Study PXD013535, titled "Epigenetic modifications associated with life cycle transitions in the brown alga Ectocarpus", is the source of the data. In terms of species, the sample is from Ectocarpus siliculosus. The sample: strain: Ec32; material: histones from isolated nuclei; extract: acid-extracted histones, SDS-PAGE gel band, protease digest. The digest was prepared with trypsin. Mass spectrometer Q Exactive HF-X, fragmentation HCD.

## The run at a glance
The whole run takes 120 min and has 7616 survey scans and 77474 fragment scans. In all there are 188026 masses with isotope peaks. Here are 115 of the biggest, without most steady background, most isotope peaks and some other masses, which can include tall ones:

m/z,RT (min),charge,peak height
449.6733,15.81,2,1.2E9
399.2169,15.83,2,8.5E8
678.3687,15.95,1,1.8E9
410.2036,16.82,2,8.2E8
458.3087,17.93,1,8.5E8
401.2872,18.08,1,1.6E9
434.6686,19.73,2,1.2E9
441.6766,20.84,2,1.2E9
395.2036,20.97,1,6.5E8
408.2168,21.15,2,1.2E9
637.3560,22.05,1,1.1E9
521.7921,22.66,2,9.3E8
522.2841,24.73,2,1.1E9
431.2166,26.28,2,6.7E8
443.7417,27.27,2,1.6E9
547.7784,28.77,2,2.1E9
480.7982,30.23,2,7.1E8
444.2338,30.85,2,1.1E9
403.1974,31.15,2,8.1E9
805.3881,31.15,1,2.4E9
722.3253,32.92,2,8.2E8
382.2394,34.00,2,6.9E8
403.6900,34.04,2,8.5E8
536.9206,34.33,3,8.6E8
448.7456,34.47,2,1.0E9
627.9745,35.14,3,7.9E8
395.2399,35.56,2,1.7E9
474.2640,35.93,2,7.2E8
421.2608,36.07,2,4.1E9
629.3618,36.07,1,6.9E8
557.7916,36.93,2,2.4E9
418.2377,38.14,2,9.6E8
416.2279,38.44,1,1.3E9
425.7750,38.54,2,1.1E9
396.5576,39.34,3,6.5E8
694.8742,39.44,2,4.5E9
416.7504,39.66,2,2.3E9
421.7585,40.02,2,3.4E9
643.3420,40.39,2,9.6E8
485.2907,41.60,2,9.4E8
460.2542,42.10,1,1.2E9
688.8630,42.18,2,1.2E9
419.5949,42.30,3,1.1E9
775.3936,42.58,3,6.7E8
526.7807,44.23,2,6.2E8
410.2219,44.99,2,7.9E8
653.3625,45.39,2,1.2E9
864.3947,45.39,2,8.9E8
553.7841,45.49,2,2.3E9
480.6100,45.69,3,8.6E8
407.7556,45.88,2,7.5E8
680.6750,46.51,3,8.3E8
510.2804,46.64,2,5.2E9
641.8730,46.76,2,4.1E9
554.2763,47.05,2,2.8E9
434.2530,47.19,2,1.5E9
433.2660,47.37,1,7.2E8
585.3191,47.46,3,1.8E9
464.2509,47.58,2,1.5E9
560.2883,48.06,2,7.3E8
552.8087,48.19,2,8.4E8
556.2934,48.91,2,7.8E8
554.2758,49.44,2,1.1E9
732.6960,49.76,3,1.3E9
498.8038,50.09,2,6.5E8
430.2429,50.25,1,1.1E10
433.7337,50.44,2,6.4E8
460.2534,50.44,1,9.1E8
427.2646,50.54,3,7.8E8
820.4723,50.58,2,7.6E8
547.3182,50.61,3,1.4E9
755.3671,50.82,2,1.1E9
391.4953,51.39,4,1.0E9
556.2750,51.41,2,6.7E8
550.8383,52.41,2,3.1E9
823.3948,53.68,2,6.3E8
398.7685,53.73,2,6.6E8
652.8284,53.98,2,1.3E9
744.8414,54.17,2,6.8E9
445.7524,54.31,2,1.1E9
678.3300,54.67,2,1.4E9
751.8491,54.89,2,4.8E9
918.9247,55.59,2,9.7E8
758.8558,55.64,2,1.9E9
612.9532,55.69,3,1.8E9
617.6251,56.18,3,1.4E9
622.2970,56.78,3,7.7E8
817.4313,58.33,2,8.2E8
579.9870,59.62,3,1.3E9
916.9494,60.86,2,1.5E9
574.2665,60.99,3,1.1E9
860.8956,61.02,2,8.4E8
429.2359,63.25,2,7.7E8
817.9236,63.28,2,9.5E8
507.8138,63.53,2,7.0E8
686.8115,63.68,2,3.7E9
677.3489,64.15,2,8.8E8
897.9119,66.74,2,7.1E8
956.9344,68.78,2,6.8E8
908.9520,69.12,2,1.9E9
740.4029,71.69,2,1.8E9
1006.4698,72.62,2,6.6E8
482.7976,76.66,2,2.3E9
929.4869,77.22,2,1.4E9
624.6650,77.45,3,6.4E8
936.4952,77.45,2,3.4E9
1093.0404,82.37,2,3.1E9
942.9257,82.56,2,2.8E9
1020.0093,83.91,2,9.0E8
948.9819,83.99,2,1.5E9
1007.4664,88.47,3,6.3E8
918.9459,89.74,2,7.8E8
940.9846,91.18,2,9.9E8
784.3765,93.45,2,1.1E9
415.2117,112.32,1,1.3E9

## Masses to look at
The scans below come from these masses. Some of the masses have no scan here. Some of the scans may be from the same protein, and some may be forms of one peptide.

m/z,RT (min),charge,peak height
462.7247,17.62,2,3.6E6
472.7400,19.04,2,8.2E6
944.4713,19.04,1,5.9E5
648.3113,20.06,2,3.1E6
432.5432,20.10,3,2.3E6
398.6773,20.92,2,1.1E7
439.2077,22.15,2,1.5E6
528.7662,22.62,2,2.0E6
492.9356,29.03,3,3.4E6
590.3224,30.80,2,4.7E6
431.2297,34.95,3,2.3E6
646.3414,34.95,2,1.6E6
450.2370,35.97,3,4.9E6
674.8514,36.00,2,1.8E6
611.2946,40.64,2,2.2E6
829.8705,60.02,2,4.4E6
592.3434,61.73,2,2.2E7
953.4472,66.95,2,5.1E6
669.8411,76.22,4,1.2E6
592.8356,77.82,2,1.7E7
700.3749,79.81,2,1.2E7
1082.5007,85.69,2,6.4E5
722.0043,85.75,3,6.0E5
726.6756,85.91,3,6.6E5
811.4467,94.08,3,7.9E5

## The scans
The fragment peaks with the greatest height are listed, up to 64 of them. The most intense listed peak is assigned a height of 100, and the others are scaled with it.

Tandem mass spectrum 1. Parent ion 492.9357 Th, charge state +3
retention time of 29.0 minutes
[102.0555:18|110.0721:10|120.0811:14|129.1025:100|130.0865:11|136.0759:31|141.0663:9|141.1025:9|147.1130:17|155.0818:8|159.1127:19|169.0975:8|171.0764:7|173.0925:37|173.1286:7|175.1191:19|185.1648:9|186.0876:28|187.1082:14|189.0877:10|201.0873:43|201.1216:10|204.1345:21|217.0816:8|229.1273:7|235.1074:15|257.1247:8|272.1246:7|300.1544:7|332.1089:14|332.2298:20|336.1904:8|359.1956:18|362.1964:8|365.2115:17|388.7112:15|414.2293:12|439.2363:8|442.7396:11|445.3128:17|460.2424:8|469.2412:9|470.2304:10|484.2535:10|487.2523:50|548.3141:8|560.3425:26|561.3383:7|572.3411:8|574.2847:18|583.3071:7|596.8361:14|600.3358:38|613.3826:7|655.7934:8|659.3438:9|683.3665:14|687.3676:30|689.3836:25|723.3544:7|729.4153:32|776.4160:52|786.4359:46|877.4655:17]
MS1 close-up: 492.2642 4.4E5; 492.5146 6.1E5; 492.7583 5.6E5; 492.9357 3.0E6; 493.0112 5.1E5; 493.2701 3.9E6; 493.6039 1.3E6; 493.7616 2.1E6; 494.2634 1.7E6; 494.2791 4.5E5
Marked peaks: imm(E) (102.06); y1-H2O (129.10); y1-NH3 (130.09); y1 (147.11); y2-NH3 (187.11); y2 (204.13); int(VGD) (272.12); int(SED) (332.11); y3 (332.23); y6-H2O++ (336.19); y7++ (388.71); y8++ (439.24); y4 (445.31); b5-H2O (469.24); b5-NH3 (470.23); b5 (487.25); y5 (560.34); a6 (572.34); b6-NH3 (583.31); b6 (600.34); b7-H2O (683.37); y6 (689.38); y7 (776.42); y8 (877.47)
Suggested sequence: KSVGDLTSEDLKGK, 99%
Source protein: Phosphoglycerate kinase (PGK, D8LEV5)
Probable co-eluting peptide: AEVLNTPDK (2+, m/z 493.76): b2 (201.09); b3 (300.15); y3 (359.20); y4 (460.24); y5 (574.28); y6 (687.37); y7 (786.44)

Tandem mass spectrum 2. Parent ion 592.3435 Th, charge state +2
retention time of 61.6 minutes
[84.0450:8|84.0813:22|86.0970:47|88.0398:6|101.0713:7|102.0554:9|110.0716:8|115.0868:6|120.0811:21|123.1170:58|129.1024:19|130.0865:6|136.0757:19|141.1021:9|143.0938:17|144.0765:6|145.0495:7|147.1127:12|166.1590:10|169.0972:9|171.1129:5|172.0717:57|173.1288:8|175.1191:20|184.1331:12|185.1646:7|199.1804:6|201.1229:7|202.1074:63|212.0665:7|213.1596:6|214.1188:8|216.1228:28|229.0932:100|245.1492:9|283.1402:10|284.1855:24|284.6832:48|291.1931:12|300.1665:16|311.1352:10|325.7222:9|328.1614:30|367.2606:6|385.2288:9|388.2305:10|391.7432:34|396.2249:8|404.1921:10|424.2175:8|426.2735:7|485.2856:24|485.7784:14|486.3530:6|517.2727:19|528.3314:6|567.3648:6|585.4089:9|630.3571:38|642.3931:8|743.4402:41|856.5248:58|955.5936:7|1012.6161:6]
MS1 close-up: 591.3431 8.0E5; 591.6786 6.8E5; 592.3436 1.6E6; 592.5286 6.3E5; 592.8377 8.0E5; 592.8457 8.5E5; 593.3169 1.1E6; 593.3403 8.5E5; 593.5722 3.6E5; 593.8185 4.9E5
Marked peaks: imm(E-H2O) (84.05); imm(L/I) (86.10); imm(E) (102.06); a2 (144.08); b2 (172.07); y1 (175.12); int(VL-CO) (185.16); b3-NH3 (212.07); int(VL) (213.16); int(NV) (214.12); b3 (229.09); a4 (300.17); b4-NH3 (311.14); b4 (328.16); y3 (388.23); b5-NH3 (424.22); y4 (517.27); y5 (630.36); y6 (743.44); y7 (856.52); y8 (955.59); y9 (1012.62)
Suggested sequence: NGGVLLLENVR, 99%
Source protein: Phosphoglycerate kinase (PGK, D8LEV5)

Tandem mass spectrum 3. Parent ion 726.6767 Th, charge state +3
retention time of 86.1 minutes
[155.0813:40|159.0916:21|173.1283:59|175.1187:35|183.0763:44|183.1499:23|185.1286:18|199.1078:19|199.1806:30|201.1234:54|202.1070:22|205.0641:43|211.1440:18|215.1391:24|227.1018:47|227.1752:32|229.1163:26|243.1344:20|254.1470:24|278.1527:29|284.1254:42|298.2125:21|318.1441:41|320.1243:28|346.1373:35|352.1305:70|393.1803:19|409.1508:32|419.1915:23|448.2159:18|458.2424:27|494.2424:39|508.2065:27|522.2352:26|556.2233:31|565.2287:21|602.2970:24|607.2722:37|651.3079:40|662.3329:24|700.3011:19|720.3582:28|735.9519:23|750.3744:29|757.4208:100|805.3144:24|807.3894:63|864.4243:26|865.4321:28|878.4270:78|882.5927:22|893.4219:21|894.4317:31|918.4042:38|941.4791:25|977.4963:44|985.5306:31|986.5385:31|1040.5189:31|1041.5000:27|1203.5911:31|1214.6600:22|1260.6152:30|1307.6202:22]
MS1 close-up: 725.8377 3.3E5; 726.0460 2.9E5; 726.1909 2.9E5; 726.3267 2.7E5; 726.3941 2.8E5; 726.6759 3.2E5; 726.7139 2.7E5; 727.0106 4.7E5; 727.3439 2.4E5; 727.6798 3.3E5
Marked peaks: a2 (173.13); b2 (201.12); y2 (278.15); int(APD) (284.13); int(TM(ox)A) (320.12); y3 (393.18); b4 (419.19); y4 (508.21); y11++ (602.30); y5 (607.27); y6 (720.36); b7 (805.31); y7 (807.39); y8 (878.43); b8 (918.40); y9 (977.50); y11 (1203.59); y12 (1260.62); b13-CH4SO (1307.62)
Suggested sequence: VTM(ox)APDC(pam)IGPEVASLVDDMK, 70%; alternatively none of these, 30%
Source protein: Phosphoglycerate kinase (PGK, D8LEV5), if the peptide is right

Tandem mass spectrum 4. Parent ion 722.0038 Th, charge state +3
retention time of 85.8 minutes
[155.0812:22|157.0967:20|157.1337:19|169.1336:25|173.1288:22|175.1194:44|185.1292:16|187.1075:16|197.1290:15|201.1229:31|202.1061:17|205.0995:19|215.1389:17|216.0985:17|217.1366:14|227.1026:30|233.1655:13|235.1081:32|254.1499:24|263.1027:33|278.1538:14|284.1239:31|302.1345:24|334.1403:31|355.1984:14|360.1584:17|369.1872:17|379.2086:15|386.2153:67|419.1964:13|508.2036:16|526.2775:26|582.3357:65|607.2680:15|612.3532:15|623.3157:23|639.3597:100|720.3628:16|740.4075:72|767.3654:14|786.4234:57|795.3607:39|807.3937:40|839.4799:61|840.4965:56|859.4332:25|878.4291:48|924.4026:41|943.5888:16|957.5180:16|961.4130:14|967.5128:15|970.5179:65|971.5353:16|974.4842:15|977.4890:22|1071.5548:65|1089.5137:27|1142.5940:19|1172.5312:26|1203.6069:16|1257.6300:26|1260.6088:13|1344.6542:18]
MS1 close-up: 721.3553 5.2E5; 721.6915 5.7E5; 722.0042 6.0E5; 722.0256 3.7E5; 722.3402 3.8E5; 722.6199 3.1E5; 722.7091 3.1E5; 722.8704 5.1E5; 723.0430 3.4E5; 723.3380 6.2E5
Marked peaks: a2 (173.13); b2 (201.12); y2 (278.15); b4-CH4SO (355.20); b4 (419.20); y4 (508.20); y5 (607.27); y6 (720.36); y14++ (767.37); y7 (807.39); y8 (878.43); b9 (961.41); y9 (977.49); y10-NH3 (1089.51); y11 (1203.61); y12 (1260.61)
Suggested sequence: VTM(ox)APDC(cam)IGPEVASLVDDMK, 99%
Source protein: Phosphoglycerate kinase (PGK, D8LEV5)
Probable co-eluting peptide: VSDATMVTLFGFR (2+, m/z 722.37): y1 (175.12); b2 (187.11); b3 (302.13); y3 (379.21); y4 (526.28); y5 (639.36); y6 (740.41); y7 (839.48); y8 (970.52); y11 (1257.63); y12 (1344.65)

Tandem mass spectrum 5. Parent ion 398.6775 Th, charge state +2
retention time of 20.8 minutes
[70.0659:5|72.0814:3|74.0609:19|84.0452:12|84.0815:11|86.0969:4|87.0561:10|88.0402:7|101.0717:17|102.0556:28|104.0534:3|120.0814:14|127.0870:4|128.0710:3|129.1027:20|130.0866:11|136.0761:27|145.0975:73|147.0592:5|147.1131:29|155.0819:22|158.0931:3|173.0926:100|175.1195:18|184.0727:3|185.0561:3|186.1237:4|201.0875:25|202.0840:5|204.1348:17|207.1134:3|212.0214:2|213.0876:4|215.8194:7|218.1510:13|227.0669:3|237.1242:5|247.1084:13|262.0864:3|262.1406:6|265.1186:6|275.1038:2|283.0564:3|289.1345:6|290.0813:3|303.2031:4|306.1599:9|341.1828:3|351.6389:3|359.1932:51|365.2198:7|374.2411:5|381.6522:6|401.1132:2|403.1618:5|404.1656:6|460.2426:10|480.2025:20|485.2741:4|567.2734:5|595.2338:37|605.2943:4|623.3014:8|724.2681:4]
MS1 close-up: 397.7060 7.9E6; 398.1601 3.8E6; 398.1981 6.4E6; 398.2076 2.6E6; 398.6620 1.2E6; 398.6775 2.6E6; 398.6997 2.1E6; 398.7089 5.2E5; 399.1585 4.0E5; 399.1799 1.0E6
Marked peaks: imm(K-NH3) (84.08); a1 (87.06); imm(D) (88.04); imm(F) (120.08); y1-H2O (129.10); y1-NH3 (130.09); y1 (147.11); a2 (202.08); y2 (218.15); y3 (365.22); y5 (567.27)
Suggested sequence: NDSDFAK, 60%; alternatively none of these, 40%
Source protein: Phosphoglycerate kinase (PGK, D8LEV5), if the peptide is right

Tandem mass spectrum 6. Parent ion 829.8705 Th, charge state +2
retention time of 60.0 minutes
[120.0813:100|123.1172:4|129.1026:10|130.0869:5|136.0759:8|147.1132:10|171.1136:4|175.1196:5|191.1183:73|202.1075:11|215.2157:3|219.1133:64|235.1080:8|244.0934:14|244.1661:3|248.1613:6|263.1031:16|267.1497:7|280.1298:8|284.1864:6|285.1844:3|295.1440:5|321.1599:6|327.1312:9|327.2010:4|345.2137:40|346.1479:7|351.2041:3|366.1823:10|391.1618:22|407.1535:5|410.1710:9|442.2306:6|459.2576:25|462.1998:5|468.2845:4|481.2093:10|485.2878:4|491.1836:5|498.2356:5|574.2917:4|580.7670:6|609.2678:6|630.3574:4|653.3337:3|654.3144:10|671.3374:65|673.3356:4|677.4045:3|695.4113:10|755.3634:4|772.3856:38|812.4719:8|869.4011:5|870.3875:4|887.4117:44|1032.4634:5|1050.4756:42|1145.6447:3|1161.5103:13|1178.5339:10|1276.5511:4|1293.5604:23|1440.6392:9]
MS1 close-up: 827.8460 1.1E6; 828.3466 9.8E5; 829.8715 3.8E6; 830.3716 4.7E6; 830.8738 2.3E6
Marked peaks: imm(F) (120.08); y1-H2O (129.10); y1-NH3 (130.09); imm(Y) (136.08); y1 (147.11); a2 (191.12); b2 (219.11); int(FD-CO) (235.11); int(DQ) (244.09); y2 (248.16); int(FD) (263.10); int(FF-CO) (267.15); int(FF) (295.14); int(PDN) (327.13); y3-H2O (327.20); y3 (345.21); b3 (366.18); int(FDQ) (391.16); int(FFD) (410.17); y4-NH3 (442.23); y4 (459.26); b4 (481.21); y10-H2O++ (580.77); b5 (609.27); y6-NH3 (654.31); y6 (671.34); y7-NH3 (755.36); y7 (772.39); y8-H2O (869.40); y8-NH3 (870.39); y8 (887.41); y9-H2O (1032.46); y9 (1050.48); y10-NH3 (1161.51); y10 (1178.53); y11 (1293.56); y12 (1440.64)
Suggested sequence: AFFDQYDTPDNPTK, 99%
Source protein: ATP phosphoribosyltransferase (ATP-PRT, D8LII4)

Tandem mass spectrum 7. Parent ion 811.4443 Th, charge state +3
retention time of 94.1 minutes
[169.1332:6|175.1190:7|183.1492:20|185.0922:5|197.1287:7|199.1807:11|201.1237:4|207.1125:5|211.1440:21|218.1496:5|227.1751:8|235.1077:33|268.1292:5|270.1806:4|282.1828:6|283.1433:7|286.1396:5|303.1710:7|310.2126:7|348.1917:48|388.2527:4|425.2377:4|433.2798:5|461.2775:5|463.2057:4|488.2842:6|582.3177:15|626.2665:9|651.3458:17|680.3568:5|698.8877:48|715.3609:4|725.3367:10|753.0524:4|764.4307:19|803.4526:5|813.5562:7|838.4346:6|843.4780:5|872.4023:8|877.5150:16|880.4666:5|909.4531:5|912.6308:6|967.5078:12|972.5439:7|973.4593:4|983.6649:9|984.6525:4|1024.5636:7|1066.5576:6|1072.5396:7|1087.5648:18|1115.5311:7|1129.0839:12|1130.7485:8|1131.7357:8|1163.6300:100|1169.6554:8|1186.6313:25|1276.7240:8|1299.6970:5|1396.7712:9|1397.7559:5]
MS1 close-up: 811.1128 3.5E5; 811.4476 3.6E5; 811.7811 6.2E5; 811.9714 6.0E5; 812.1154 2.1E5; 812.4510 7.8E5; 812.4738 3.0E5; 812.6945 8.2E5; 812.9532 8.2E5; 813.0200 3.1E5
Marked peaks: b2 (185.09); b3-H2O (268.13); b3 (286.14); y7 (813.56); y8 (912.63); y9 (983.66); b11 (1115.53); y10 (1130.75); y21-H2O++ (1163.63)
Suggested sequence: SPTVSQLDTEGWFAVQALILKK with an M+1 precursor, 40%; alternatively SPTVSQ(deam)LDTEGWFAVQALILKK, 35%; alternatively none of these, 25%
Source protein: ATP phosphoribosyltransferase (ATP-PRT, D8LII4), if the peptide is right

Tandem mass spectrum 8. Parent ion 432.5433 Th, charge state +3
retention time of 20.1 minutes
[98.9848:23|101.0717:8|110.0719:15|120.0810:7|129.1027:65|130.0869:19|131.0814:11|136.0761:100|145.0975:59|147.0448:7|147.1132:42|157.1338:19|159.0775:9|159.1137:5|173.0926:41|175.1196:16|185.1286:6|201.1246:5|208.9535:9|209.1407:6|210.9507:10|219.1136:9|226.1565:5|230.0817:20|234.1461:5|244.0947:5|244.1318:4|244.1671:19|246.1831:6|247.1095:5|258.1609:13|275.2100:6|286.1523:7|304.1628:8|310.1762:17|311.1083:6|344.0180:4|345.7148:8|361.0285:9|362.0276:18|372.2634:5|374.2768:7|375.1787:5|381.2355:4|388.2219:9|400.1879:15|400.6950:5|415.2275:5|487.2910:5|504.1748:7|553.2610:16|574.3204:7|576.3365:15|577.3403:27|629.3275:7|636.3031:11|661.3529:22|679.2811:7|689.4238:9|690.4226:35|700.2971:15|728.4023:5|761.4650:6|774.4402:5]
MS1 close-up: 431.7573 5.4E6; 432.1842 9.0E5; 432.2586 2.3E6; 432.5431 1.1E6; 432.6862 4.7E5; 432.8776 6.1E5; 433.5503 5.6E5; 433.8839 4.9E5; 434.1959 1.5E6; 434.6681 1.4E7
Marked peaks: y1-H2O (129.10); y1-NH3 (130.09); a2 (131.08); y1 (147.11); b2 (159.08); y2-H2O (226.16); y2 (244.17); y3 (372.26); y4 (487.29); b5-H2O (504.17); y5 (574.32); y6 (661.35); y7 (774.44)
Suggested sequence: ASDM(ox)TLSSDKPK, 99%
Source protein: Phosphoglycerate kinase (PGK, D8LEV5)

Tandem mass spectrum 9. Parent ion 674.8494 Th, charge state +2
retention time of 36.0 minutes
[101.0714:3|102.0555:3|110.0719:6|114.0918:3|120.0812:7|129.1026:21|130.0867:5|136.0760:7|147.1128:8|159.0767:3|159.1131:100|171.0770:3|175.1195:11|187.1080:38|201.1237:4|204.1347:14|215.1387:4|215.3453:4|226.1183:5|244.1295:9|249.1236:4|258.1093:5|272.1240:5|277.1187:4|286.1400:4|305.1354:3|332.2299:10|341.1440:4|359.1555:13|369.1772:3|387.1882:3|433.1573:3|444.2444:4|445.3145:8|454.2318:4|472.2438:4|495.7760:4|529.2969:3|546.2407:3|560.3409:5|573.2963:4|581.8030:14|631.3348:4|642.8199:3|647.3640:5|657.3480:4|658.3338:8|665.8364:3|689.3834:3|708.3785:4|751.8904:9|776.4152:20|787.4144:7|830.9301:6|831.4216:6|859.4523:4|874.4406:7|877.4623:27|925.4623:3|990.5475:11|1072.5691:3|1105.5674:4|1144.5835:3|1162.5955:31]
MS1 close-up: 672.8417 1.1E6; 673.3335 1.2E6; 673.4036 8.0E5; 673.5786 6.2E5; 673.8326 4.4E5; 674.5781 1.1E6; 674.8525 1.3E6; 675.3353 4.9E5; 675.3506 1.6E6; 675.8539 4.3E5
Compared with scan 1, this peptide measures about 128.10 Da lighter. Shared peaks include scan 1's y1, y2, y3, y4, y5, y6, y7 and y8. Moved by the same mass: scan 1's b5 to 359.16 (b4 here), b6 to 472.24 (b5 here).
Marked peaks: imm(E) (102.06); y1-H2O (129.10); y1-NH3 (130.09); y1 (147.11); a2 (159.11); b2 (187.11); y2 (204.13); int(LT) (215.14); b3-H2O (226.12); b3 (244.13); int(VGD) (272.12); int(GDL) (286.14); y3 (332.23); b4-H2O (341.14); b4 (359.16); int(GDLT) (387.19); int(TSED) (433.16); a5 (444.24); y4 (445.31); b5-H2O (454.23); b5 (472.24); y9++ (495.78); y5 (560.34); y11++ (581.80); y12++ (631.33); y6 (689.38); y7 (776.42); y8-H2O (859.45); y8 (877.46); y9 (990.55); y10 (1105.57); y11-H2O (1144.58); y11 (1162.60)
Suggested sequence: SVGDLTSEDLKGK, 99%
Source protein: Phosphoglycerate kinase (PGK, D8LEV5)

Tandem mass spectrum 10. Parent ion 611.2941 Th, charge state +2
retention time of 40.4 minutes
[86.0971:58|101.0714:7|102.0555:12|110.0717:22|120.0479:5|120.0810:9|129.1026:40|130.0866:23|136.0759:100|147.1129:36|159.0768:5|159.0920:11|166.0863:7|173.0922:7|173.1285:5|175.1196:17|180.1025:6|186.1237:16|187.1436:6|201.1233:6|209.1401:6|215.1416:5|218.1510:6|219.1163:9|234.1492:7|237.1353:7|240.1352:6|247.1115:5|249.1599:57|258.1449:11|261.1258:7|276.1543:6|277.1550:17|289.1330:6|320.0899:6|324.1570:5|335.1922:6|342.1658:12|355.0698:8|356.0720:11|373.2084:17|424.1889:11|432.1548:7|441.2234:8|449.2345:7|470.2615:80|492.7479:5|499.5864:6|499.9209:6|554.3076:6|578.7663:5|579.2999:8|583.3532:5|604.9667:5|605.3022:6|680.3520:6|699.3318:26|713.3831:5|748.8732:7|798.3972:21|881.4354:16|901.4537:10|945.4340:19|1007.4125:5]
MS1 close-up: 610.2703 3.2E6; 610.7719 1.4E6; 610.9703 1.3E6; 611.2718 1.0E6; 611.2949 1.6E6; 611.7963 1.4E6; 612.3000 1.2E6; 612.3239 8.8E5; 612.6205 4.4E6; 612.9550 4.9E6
Marked peaks: imm(L/I) (86.10); y1-H2O (129.10); y1-NH3 (130.09); imm(Y) (136.08); y1 (147.11); int(M(ox)V-CO) (219.12); int(M(ox)V) (247.11); a2 (249.16); int(LM(ox)) (261.13); b2 (277.16); y3 (335.19); b3 (424.19); y4 (449.23); y6 (699.33); y7 (798.40); y8-CH4SO (881.44); y8 (945.43)
Suggested sequence: YLM(ox)VSYNTSK, 99%
Source protein: ATP phosphoribosyltransferase (ATP-PRT, D8LII4)

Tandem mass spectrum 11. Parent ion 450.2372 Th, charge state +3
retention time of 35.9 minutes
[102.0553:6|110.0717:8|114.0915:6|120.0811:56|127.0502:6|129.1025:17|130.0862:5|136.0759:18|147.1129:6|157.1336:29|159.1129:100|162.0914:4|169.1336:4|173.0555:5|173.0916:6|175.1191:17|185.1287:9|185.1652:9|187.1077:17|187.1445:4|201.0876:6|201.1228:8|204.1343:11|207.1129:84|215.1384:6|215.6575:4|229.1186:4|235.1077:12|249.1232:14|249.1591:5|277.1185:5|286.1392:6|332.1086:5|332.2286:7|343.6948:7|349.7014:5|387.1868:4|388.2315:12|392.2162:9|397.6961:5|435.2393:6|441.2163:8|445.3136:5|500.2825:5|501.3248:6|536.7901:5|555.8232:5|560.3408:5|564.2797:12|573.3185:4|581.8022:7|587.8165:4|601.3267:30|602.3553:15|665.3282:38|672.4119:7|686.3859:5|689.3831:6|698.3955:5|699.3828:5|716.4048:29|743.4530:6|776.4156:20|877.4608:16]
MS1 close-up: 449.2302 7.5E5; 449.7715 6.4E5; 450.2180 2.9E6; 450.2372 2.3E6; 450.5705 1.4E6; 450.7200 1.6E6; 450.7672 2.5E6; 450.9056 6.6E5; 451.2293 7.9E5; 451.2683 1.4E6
The same neutral mass as scan 9, at another charge and at about the same time. The peaks in common include that scan's y2, y3, y4, y5, y6, y7, y8 and y11++.
Marked peaks: imm(E) (102.06); y1-H2O (129.10); y1-NH3 (130.09); y1 (147.11); a2 (159.11); b2 (187.11); y2 (204.13); int(GDL) (286.14); int(SED) (332.11); y3 (332.23); int(GDLT) (387.19); y4 (445.31); y5 (560.34); b11-H2O++ (564.28); y11++ (581.80); y6 (689.38); y7 (776.42); y8 (877.46)
Suggested sequence: SVGDLTSEDLKGK, 99%
Source protein: Phosphoglycerate kinase (PGK, D8LEV5)

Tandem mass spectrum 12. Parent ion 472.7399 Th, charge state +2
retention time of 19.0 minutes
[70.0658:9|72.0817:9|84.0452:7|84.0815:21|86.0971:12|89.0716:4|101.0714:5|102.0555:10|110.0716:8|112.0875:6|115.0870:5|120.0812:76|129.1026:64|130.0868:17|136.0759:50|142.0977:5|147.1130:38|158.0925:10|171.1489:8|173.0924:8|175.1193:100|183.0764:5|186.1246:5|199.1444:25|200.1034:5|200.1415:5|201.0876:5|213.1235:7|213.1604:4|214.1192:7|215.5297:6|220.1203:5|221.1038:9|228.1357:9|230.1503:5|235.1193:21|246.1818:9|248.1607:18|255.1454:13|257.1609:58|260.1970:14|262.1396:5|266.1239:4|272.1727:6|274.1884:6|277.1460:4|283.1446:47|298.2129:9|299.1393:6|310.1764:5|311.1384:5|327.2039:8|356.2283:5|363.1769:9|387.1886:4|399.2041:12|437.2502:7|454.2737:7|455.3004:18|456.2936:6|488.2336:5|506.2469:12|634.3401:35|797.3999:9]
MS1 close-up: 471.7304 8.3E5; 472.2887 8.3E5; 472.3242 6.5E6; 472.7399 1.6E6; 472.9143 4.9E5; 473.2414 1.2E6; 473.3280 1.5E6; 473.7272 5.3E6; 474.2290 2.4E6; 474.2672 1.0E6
Marked peaks: imm(E-H2O) (84.05); imm(K-NH3) (84.08); imm(E) (102.06); imm(F) (120.08); y1-H2O (129.10); y1-NH3 (130.09); imm(Y) (136.08); y1 (147.11); y2-H2O (230.15); y2 (248.16); a2 (283.14); b2 (311.14); int(KEE) (387.19); y6++ (399.20); y4-H2O (488.23); y4 (506.25); y5 (634.34); y6 (797.40)
Suggested sequence: FYKEETK, 99%
Source protein: Phosphoglycerate kinase (PGK, D8LEV5)

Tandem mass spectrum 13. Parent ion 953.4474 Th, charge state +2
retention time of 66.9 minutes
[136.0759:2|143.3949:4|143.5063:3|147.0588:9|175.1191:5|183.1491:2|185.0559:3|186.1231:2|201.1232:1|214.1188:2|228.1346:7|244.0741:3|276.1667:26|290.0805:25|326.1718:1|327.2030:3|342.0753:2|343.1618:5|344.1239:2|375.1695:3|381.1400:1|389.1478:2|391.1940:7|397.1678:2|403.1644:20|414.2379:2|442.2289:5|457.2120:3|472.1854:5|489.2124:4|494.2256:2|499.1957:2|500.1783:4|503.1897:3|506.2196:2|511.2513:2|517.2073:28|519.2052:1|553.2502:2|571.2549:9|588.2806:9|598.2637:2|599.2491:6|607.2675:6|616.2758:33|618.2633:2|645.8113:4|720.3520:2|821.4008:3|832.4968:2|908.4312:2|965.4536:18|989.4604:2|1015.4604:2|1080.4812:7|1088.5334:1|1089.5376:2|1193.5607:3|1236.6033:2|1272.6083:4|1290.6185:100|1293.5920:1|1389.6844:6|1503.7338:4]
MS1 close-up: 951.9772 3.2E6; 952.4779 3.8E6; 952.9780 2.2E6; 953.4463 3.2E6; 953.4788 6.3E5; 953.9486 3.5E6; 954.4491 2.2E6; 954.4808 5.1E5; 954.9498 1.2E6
Marked peaks: none
Suggested sequence: none found

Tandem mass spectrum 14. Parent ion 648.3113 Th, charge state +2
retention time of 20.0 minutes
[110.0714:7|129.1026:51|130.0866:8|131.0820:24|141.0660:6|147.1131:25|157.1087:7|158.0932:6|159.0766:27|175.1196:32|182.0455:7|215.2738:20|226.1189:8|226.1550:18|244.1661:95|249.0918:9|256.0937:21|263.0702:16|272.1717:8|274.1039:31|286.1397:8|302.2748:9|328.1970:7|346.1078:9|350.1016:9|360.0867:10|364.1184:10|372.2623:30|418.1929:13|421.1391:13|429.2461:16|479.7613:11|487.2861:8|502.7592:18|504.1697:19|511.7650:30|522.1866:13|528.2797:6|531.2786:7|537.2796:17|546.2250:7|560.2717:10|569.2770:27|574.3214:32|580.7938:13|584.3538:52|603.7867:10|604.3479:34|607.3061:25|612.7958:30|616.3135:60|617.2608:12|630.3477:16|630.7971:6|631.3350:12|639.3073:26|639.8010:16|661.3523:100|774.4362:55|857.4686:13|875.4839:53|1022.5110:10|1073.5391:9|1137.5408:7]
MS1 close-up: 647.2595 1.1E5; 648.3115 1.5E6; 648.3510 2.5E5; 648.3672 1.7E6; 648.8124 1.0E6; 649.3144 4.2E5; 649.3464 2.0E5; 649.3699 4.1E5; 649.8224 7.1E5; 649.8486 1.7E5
Same neutral mass as scan 8, at another charge and at about the same time. The peaks in common include scan 8's b2, y1, y2, y3, y4, y5, y6 and y7.
Marked peaks: y1-H2O (129.10); y1-NH3 (130.09); a2 (131.08); b2-H2O (141.07); y1 (147.11); b2 (159.08); y2-H2O (226.16); y2 (244.17); int(M(ox)T) (249.09); b3-H2O (256.09); int(DM(ox)) (263.07); b3 (274.10); int(DM(ox)T-H2O) (346.11); int(SDM(ox)) (350.10); int(DM(ox)T) (364.12); y3 (372.26); int(SSDK) (418.19); b4 (421.14); y9-CH4SO++ (479.76); y4 (487.29); y9-H2O++ (502.76); y9++ (511.77); b5 (522.19); y10-CH4SO++ (537.28); y10-H2O++ (560.27); y10++ (569.28); y5 (574.32); y11-CH4SO++ (580.79); y11-H2O++ (603.79); y11++ (612.80); precursor-CH4SO++ (616.31); b6-H2O (617.26); precursor-H2O++ (639.31); precursor-NH3++ (639.80); y6 (661.35); y7 (774.44); y8-H2O (857.47); y8 (875.48); y9 (1022.51); y10 (1137.54)
Suggested sequence: ASDM(ox)TLSSDKPK, 99%
Source protein: Phosphoglycerate kinase (PGK, D8LEV5)

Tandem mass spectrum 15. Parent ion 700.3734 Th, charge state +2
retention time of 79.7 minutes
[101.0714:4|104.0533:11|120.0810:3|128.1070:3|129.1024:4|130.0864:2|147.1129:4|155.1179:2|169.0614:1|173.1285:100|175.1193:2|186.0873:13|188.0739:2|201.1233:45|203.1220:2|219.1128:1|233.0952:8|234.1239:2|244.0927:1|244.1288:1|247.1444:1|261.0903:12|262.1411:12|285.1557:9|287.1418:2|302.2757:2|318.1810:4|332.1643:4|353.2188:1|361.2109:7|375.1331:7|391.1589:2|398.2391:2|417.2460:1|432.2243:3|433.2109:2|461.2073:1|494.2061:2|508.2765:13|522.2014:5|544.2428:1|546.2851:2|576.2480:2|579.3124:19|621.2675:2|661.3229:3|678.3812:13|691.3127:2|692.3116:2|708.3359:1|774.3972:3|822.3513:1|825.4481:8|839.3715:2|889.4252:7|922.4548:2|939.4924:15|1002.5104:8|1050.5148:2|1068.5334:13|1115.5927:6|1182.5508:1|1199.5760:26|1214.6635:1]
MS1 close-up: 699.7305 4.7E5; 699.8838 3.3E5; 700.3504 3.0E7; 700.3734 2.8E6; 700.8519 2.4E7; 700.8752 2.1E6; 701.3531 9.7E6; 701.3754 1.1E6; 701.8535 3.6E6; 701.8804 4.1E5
Marked peaks: b2-NH3 (169.06); y1 (175.12); b2 (186.09); b3 (285.16); b4 (398.24); y3 (417.25); y4 (546.29); y6 (774.40); y7 (889.43); y8 (1002.51); y9 (1115.59); y10 (1214.66)
Suggested sequence: ANVLLDLDELER, 90%
Source protein: Phosphoglycerate kinase (PGK, D8LEV5)
Probable co-eluting peptide: TVMENFVAFVDK (2+, m/z 700.35): y1 (147.11); b2 (201.12); y2 (262.14); b3 (332.16); y3 (361.21); b4 (461.21); y4 (508.28); y5 (579.31); y6 (678.38); y7 (825.45); y8 (939.49); y9 (1068.53); y10 (1199.58)

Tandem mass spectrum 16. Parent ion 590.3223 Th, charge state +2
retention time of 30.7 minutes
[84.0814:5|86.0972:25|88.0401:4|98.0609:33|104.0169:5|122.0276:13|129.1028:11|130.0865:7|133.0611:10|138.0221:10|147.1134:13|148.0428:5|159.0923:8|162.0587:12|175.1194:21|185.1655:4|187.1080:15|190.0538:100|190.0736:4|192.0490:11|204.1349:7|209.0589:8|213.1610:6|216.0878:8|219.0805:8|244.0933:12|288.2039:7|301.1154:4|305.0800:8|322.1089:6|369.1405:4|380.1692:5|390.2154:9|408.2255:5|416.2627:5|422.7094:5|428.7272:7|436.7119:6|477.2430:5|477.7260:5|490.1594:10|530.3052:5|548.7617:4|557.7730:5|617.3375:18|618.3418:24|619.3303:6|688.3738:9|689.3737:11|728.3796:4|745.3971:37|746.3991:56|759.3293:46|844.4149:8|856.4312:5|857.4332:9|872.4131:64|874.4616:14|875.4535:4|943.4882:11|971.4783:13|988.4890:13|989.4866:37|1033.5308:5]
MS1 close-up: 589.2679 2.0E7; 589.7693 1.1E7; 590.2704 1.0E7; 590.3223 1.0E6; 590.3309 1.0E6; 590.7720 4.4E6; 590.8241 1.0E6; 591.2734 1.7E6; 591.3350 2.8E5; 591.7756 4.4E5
Marked peaks: imm(K-NH3) (84.08); imm(L/I) (86.10); y1-H2O (129.10); y1-NH3 (130.09); y1 (147.11); b7-H2O++ (408.23); b5 (619.33); b9 (1033.53)
Suggested sequence: RIEGYITAEK, 60%; alternatively none of these, 40%
Source protein: ATP phosphoribosyltransferase (ATP-PRT, D8LII4), if the peptide is right

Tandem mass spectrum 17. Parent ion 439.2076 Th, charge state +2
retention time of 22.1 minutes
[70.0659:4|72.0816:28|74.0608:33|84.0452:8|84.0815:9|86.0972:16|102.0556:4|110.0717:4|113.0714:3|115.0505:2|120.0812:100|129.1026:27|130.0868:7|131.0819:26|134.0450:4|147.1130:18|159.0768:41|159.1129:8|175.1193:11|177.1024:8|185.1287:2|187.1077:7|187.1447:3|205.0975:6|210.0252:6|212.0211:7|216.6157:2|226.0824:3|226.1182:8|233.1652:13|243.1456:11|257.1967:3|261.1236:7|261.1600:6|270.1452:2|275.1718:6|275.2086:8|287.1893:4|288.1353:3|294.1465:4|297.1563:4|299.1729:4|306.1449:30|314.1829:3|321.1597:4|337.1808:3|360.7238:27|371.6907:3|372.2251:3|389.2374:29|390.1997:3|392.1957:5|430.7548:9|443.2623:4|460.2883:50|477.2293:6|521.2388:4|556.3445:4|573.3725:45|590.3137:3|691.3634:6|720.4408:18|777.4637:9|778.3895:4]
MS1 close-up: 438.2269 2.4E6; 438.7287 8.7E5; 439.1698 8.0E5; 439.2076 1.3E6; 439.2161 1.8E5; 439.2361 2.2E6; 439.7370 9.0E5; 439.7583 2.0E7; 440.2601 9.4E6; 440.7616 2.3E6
Marked peaks: imm(E-H2O) (84.05); imm(K-NH3) (84.08); imm(L/I) (86.10); a1 (102.06); y1-H2O (129.10); y1-NH3 (130.09); y1 (147.11); b2-H2O (226.08); y4++ (261.12); y2 (321.16); y3 (392.20); y4 (521.24)
Suggested sequence: ENLEAC(pam)K, 40%; alternatively none of these, 60%
Source protein: ATP phosphoribosyltransferase (ATP-PRT, D8LII4), if the peptide is right

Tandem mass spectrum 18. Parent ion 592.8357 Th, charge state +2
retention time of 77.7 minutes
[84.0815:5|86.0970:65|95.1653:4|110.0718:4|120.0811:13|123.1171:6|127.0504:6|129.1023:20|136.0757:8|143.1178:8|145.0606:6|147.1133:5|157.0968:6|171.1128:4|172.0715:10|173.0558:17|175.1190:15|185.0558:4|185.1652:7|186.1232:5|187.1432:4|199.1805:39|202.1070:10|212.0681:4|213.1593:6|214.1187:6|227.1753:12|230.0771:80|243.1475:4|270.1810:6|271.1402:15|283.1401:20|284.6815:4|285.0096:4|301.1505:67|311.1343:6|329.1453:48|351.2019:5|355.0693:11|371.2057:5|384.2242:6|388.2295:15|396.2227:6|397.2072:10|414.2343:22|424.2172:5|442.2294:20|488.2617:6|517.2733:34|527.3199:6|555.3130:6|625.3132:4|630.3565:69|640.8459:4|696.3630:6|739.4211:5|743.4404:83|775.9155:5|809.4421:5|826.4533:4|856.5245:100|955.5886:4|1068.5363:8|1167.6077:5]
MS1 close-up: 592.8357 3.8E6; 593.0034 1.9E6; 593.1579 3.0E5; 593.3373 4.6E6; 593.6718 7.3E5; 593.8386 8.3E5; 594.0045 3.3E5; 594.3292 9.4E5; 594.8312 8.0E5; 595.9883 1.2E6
Relative to scan 2, the neutral mass is about 0.98 Da heavier. The peaks in common include that scan's y1, y3, y4, y5, y6, y7 and y8. Moved by the same mass: that scan's b2 to 173.06, b3 to 230.08, b4 to 329.15.
Marked peaks: imm(L/I) (86.10); int(GV-CO) (129.10); a2 (145.06); int(GV) (157.10); b2 (173.06); y1 (175.12); int(VL-CO) (185.17); int(NV-CO) (186.12); int(LL-CO) (199.18); b3-H2O (212.07); int(VL) (213.16); int(NV) (214.12); int(LL) (227.18); b3 (230.08); int(GVL) (270.18); a4 (301.15); b4-H2O (311.13); b4 (329.15); y3-NH3 (371.21); y3 (388.23); a5 (414.23); b5-H2O (424.22); b5 (442.23); y4 (517.27); a6 (527.32); b6 (555.31); y5 (630.36); y6 (743.44); y7 (856.52); y8 (955.59)
Suggested sequence: N(deam)GGVLLLENVR, 99%
Source protein: Phosphoglycerate kinase (PGK, D8LEV5)

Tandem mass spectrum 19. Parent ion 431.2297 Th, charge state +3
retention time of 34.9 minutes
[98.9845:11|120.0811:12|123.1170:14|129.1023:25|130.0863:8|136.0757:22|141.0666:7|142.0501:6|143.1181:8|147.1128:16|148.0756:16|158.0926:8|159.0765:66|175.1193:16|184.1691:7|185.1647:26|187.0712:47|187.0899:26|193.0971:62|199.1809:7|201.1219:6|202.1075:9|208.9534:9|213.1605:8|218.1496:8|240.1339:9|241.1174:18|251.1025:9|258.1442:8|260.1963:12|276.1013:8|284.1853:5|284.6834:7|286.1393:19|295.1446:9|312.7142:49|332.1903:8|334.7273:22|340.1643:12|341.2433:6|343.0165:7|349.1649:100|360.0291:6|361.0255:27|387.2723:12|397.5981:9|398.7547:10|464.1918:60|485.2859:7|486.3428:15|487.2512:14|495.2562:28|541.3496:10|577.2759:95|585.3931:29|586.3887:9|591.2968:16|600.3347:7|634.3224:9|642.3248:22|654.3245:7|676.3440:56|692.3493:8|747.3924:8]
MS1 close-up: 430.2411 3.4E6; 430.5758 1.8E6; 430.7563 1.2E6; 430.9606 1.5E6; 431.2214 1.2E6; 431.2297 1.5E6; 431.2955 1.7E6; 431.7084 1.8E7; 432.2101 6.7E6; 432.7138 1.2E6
Relative to scan 1, this peptide measures about 185.12 Da lighter. Recurring here: that scan's b5, b6 and y1. Moved by the same mass: scan 1's y4 to 260.20 (y2 here), y7 to 591.30 (y5 here), y8 to 692.35 (y6 here).
Marked peaks: y1-H2O (129.10); y1-NH3 (130.09); y1 (147.11); y2 (260.20); b5 (487.25); y5 (591.30); b6 (600.33); y6 (692.35)
Suggested sequence: KSVGDLTSEDLK, 90%
Source protein: Phosphoglycerate kinase (PGK, D8LEV5)

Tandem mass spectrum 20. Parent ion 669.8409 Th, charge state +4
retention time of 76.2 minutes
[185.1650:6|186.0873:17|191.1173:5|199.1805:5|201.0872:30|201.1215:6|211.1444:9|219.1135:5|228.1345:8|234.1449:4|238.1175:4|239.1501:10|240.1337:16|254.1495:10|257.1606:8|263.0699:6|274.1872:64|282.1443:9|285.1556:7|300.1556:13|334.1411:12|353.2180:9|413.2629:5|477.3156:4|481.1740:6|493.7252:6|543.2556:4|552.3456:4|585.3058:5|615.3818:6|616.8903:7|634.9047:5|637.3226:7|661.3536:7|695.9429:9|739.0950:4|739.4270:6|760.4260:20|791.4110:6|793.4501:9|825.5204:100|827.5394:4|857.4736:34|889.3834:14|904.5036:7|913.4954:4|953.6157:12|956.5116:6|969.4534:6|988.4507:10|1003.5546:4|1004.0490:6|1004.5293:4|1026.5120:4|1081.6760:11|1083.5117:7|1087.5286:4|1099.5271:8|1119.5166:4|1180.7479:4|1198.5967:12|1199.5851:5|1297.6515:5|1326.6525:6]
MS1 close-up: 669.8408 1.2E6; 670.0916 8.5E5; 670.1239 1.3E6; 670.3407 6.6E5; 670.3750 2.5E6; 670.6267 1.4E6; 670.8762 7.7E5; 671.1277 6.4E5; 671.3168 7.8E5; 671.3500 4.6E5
Marked peaks: b2 (186.09); a3 (257.16); b3 (285.16); y6 (661.35); b7 (739.43); y8-H2O (857.47); y17++ (969.45); y19++ (1083.51); y10-H2O (1119.52)
Suggested sequence: ANVLLDLDELERASDM(ox)TLSSDKPK, 60%; alternatively none of these, 40%
Source protein: Phosphoglycerate kinase (PGK, D8LEV5), if the peptide is right
Probable co-eluting peptide: EAVVGEGTHFM(ox)IPIVQKPIIIDVR (4+, m/z 670.12): b2 (201.09); y2 (274.19); b3 (300.16); y5 (615.38); y7 (825.52); y8 (953.62); y9 (1081.68)

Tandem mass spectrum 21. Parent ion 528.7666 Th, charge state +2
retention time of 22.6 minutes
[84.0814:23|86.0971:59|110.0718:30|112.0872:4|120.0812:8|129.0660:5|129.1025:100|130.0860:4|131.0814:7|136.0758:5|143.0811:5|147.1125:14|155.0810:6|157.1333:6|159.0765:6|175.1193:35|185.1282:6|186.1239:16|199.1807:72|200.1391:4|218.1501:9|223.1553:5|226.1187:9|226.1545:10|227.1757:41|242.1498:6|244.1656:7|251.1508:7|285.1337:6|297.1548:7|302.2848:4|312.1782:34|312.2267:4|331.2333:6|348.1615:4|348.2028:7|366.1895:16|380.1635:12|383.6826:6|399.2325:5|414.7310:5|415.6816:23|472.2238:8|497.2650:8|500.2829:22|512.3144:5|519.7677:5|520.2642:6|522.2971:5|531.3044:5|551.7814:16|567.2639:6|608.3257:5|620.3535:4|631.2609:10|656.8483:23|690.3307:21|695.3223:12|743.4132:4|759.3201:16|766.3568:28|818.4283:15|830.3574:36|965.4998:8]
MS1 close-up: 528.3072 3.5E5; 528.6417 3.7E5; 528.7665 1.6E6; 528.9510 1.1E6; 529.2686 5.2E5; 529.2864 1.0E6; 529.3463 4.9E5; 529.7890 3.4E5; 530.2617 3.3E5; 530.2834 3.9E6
Marked peaks: imm(L/I) (86.10); imm(H) (110.07); imm(R-NH3) (112.09); int(AG) (129.07); int(LA-CO) (157.13); y1 (175.12); int(LA) (185.13); a2 (199.18); b2 (227.18); int(LAG) (242.15); y2 (312.18); y7-CH4SO++ (348.16); y7++ (380.16); y8-CH4SO++ (383.68); y8++ (415.68); y9++ (472.22); y5-CH4SO (567.26); y5 (631.26); y7-CH4SO (695.32); y7 (759.32); y8-CH4SO (766.36); y8 (830.36)
Suggested sequence: LLAGAGM(ox)DHR, 99%
Source protein: ATP phosphoribosyltransferase (ATP-PRT, D8LII4)
Probable co-eluting peptide: SGKPLHFKGSSFHR (3+, m/z 528.95): b6 (620.35); y6 (690.33); y7 (818.43); y8 (965.50)

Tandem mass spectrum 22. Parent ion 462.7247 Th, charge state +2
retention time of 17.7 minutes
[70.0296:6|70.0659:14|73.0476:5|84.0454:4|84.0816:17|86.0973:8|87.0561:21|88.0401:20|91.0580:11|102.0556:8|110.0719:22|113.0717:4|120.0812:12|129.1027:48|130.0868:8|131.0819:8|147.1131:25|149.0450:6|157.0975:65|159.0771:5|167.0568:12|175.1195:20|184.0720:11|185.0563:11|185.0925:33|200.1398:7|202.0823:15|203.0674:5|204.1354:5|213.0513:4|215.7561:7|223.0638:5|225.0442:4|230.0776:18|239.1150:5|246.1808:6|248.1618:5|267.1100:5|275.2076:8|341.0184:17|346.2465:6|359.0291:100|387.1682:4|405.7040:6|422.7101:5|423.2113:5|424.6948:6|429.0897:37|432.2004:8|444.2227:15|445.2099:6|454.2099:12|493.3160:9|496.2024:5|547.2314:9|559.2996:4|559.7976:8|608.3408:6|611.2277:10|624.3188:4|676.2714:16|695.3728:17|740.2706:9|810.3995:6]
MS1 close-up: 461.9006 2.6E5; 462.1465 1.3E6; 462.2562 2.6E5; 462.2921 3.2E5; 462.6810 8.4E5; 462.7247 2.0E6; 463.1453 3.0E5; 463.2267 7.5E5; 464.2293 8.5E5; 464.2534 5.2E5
Marked peaks: imm(K-NH3) (84.08); a1 (87.06); imm(D) (88.04); imm(F) (120.08); y1-H2O (129.10); y1-NH3 (130.09); y1 (147.11); a2 (202.08); b2-NH3 (213.05); b2 (230.08); y2 (275.21); y3 (346.25); y7++ (405.70); precursor-NH3++ (454.21); y4 (493.32); y5 (608.34); y6 (695.37); y7 (810.40)
Suggested sequence: NDSDFAKK, 99%
Source protein: Phosphoglycerate kinase (PGK, D8LEV5)

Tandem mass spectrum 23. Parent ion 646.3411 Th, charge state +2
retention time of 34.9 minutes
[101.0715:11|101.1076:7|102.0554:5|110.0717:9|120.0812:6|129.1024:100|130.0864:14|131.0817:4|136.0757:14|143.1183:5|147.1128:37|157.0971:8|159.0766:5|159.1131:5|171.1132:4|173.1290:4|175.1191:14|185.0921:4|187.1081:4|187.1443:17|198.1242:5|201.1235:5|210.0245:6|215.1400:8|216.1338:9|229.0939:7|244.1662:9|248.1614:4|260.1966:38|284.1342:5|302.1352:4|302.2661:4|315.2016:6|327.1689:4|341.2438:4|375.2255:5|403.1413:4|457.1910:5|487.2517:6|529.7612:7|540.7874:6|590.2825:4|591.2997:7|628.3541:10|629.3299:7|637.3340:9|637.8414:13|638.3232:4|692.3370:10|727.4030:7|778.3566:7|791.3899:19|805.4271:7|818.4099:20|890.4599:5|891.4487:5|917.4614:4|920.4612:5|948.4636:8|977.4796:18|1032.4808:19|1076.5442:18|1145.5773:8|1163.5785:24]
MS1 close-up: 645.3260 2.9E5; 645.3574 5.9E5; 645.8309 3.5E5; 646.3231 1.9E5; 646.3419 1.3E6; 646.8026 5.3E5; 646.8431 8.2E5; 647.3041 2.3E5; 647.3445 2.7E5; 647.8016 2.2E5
The same neutral mass as scan 19, at another charge and at about the same time. Recurring here: that scan's b5, y1, y2, y5 and y6.
Marked peaks: a1 (101.11); imm(E) (102.06); y1-H2O (129.10); y1-NH3 (130.09); y1 (147.11); b2-H2O (198.12); b2 (216.13); y2 (260.20); b3 (315.20); y3 (375.23); b5 (487.25); y5 (591.30); precursor-H2O++ (637.33); precursor-H2O++ isotope (637.84); y6 (692.34); y7 (805.43); b9 (917.46); y8 (920.46); y9 (977.48); b10 (1032.48); y10 (1076.54); b11 (1145.58); y11 (1163.58)
Suggested sequence: KSVGDLTSEDLK, 99%
Source protein: Phosphoglycerate kinase (PGK, D8LEV5)

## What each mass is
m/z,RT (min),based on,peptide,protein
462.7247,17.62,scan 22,NDSDFAKK,PGK
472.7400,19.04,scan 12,FYKEETK,PGK
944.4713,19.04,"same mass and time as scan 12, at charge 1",FYKEETK,PGK
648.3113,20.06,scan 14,ASDM(ox)TLSSDKPK,PGK
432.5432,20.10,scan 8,ASDM(ox)TLSSDKPK,PGK
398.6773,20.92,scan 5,NDSDFAK (uncertain),"PGK, if the peptide is right"
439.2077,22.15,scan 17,ENLEAC(pam)K (only a guess),"ATP-PRT, if the peptide is right"
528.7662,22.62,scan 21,LLAGAGM(ox)DHR,ATP-PRT
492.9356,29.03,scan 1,KSVGDLTSEDLKGK,PGK
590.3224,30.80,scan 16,RIEGYITAEK (uncertain),"ATP-PRT, if the peptide is right"
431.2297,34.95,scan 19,KSVGDLTSEDLK,PGK
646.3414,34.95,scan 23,KSVGDLTSEDLK,PGK
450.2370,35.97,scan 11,SVGDLTSEDLKGK,PGK
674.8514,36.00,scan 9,SVGDLTSEDLKGK,PGK
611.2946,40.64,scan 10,YLM(ox)VSYNTSK,ATP-PRT
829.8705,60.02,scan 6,AFFDQYDTPDNPTK,ATP-PRT
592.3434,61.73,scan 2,NGGVLLLENVR,PGK
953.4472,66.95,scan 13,unknown,-
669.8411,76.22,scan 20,ANVLLDLDELERASDM(ox)TLSSDKPK (uncertain),"PGK, if the peptide is right"
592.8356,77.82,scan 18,N(deam)GGVLLLENVR,PGK
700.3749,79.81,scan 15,ANVLLDLDELER,PGK
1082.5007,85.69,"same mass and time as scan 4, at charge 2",VTM(ox)APDC(cam)IGPEVASLVDDMK,PGK
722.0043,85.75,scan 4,VTM(ox)APDC(cam)IGPEVASLVDDMK,PGK
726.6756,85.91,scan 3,VTM(ox)APDC(pam)IGPEVASLVDDMK (uncertain),"PGK, if the peptide is right"
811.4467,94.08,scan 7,SPTVSQLDTEGWFAVQALILKK with an M+1 precursor (only a guess),"ATP-PRT, if the peptide is right"

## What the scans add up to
- Scans 1, 2, 4, 8, 9, 11, 12, 14, 15, 18, 19, 22 and 23: 9 peptides of Phosphoglycerate kinase (PGK, D8LEV5). These scans cover residues 66-103 and 177-222 of its 485 residues. Scans 3, 5 and 20 may belong here too.
- Scans 6, 10 and 21: 3 peptides of ATP phosphoribosyltransferase (ATP-PRT, D8LII4). These scans cover residues 33-42, 139-152 and 228-237 of its 304 residues. Scans 7, 16 and 17 may belong here too.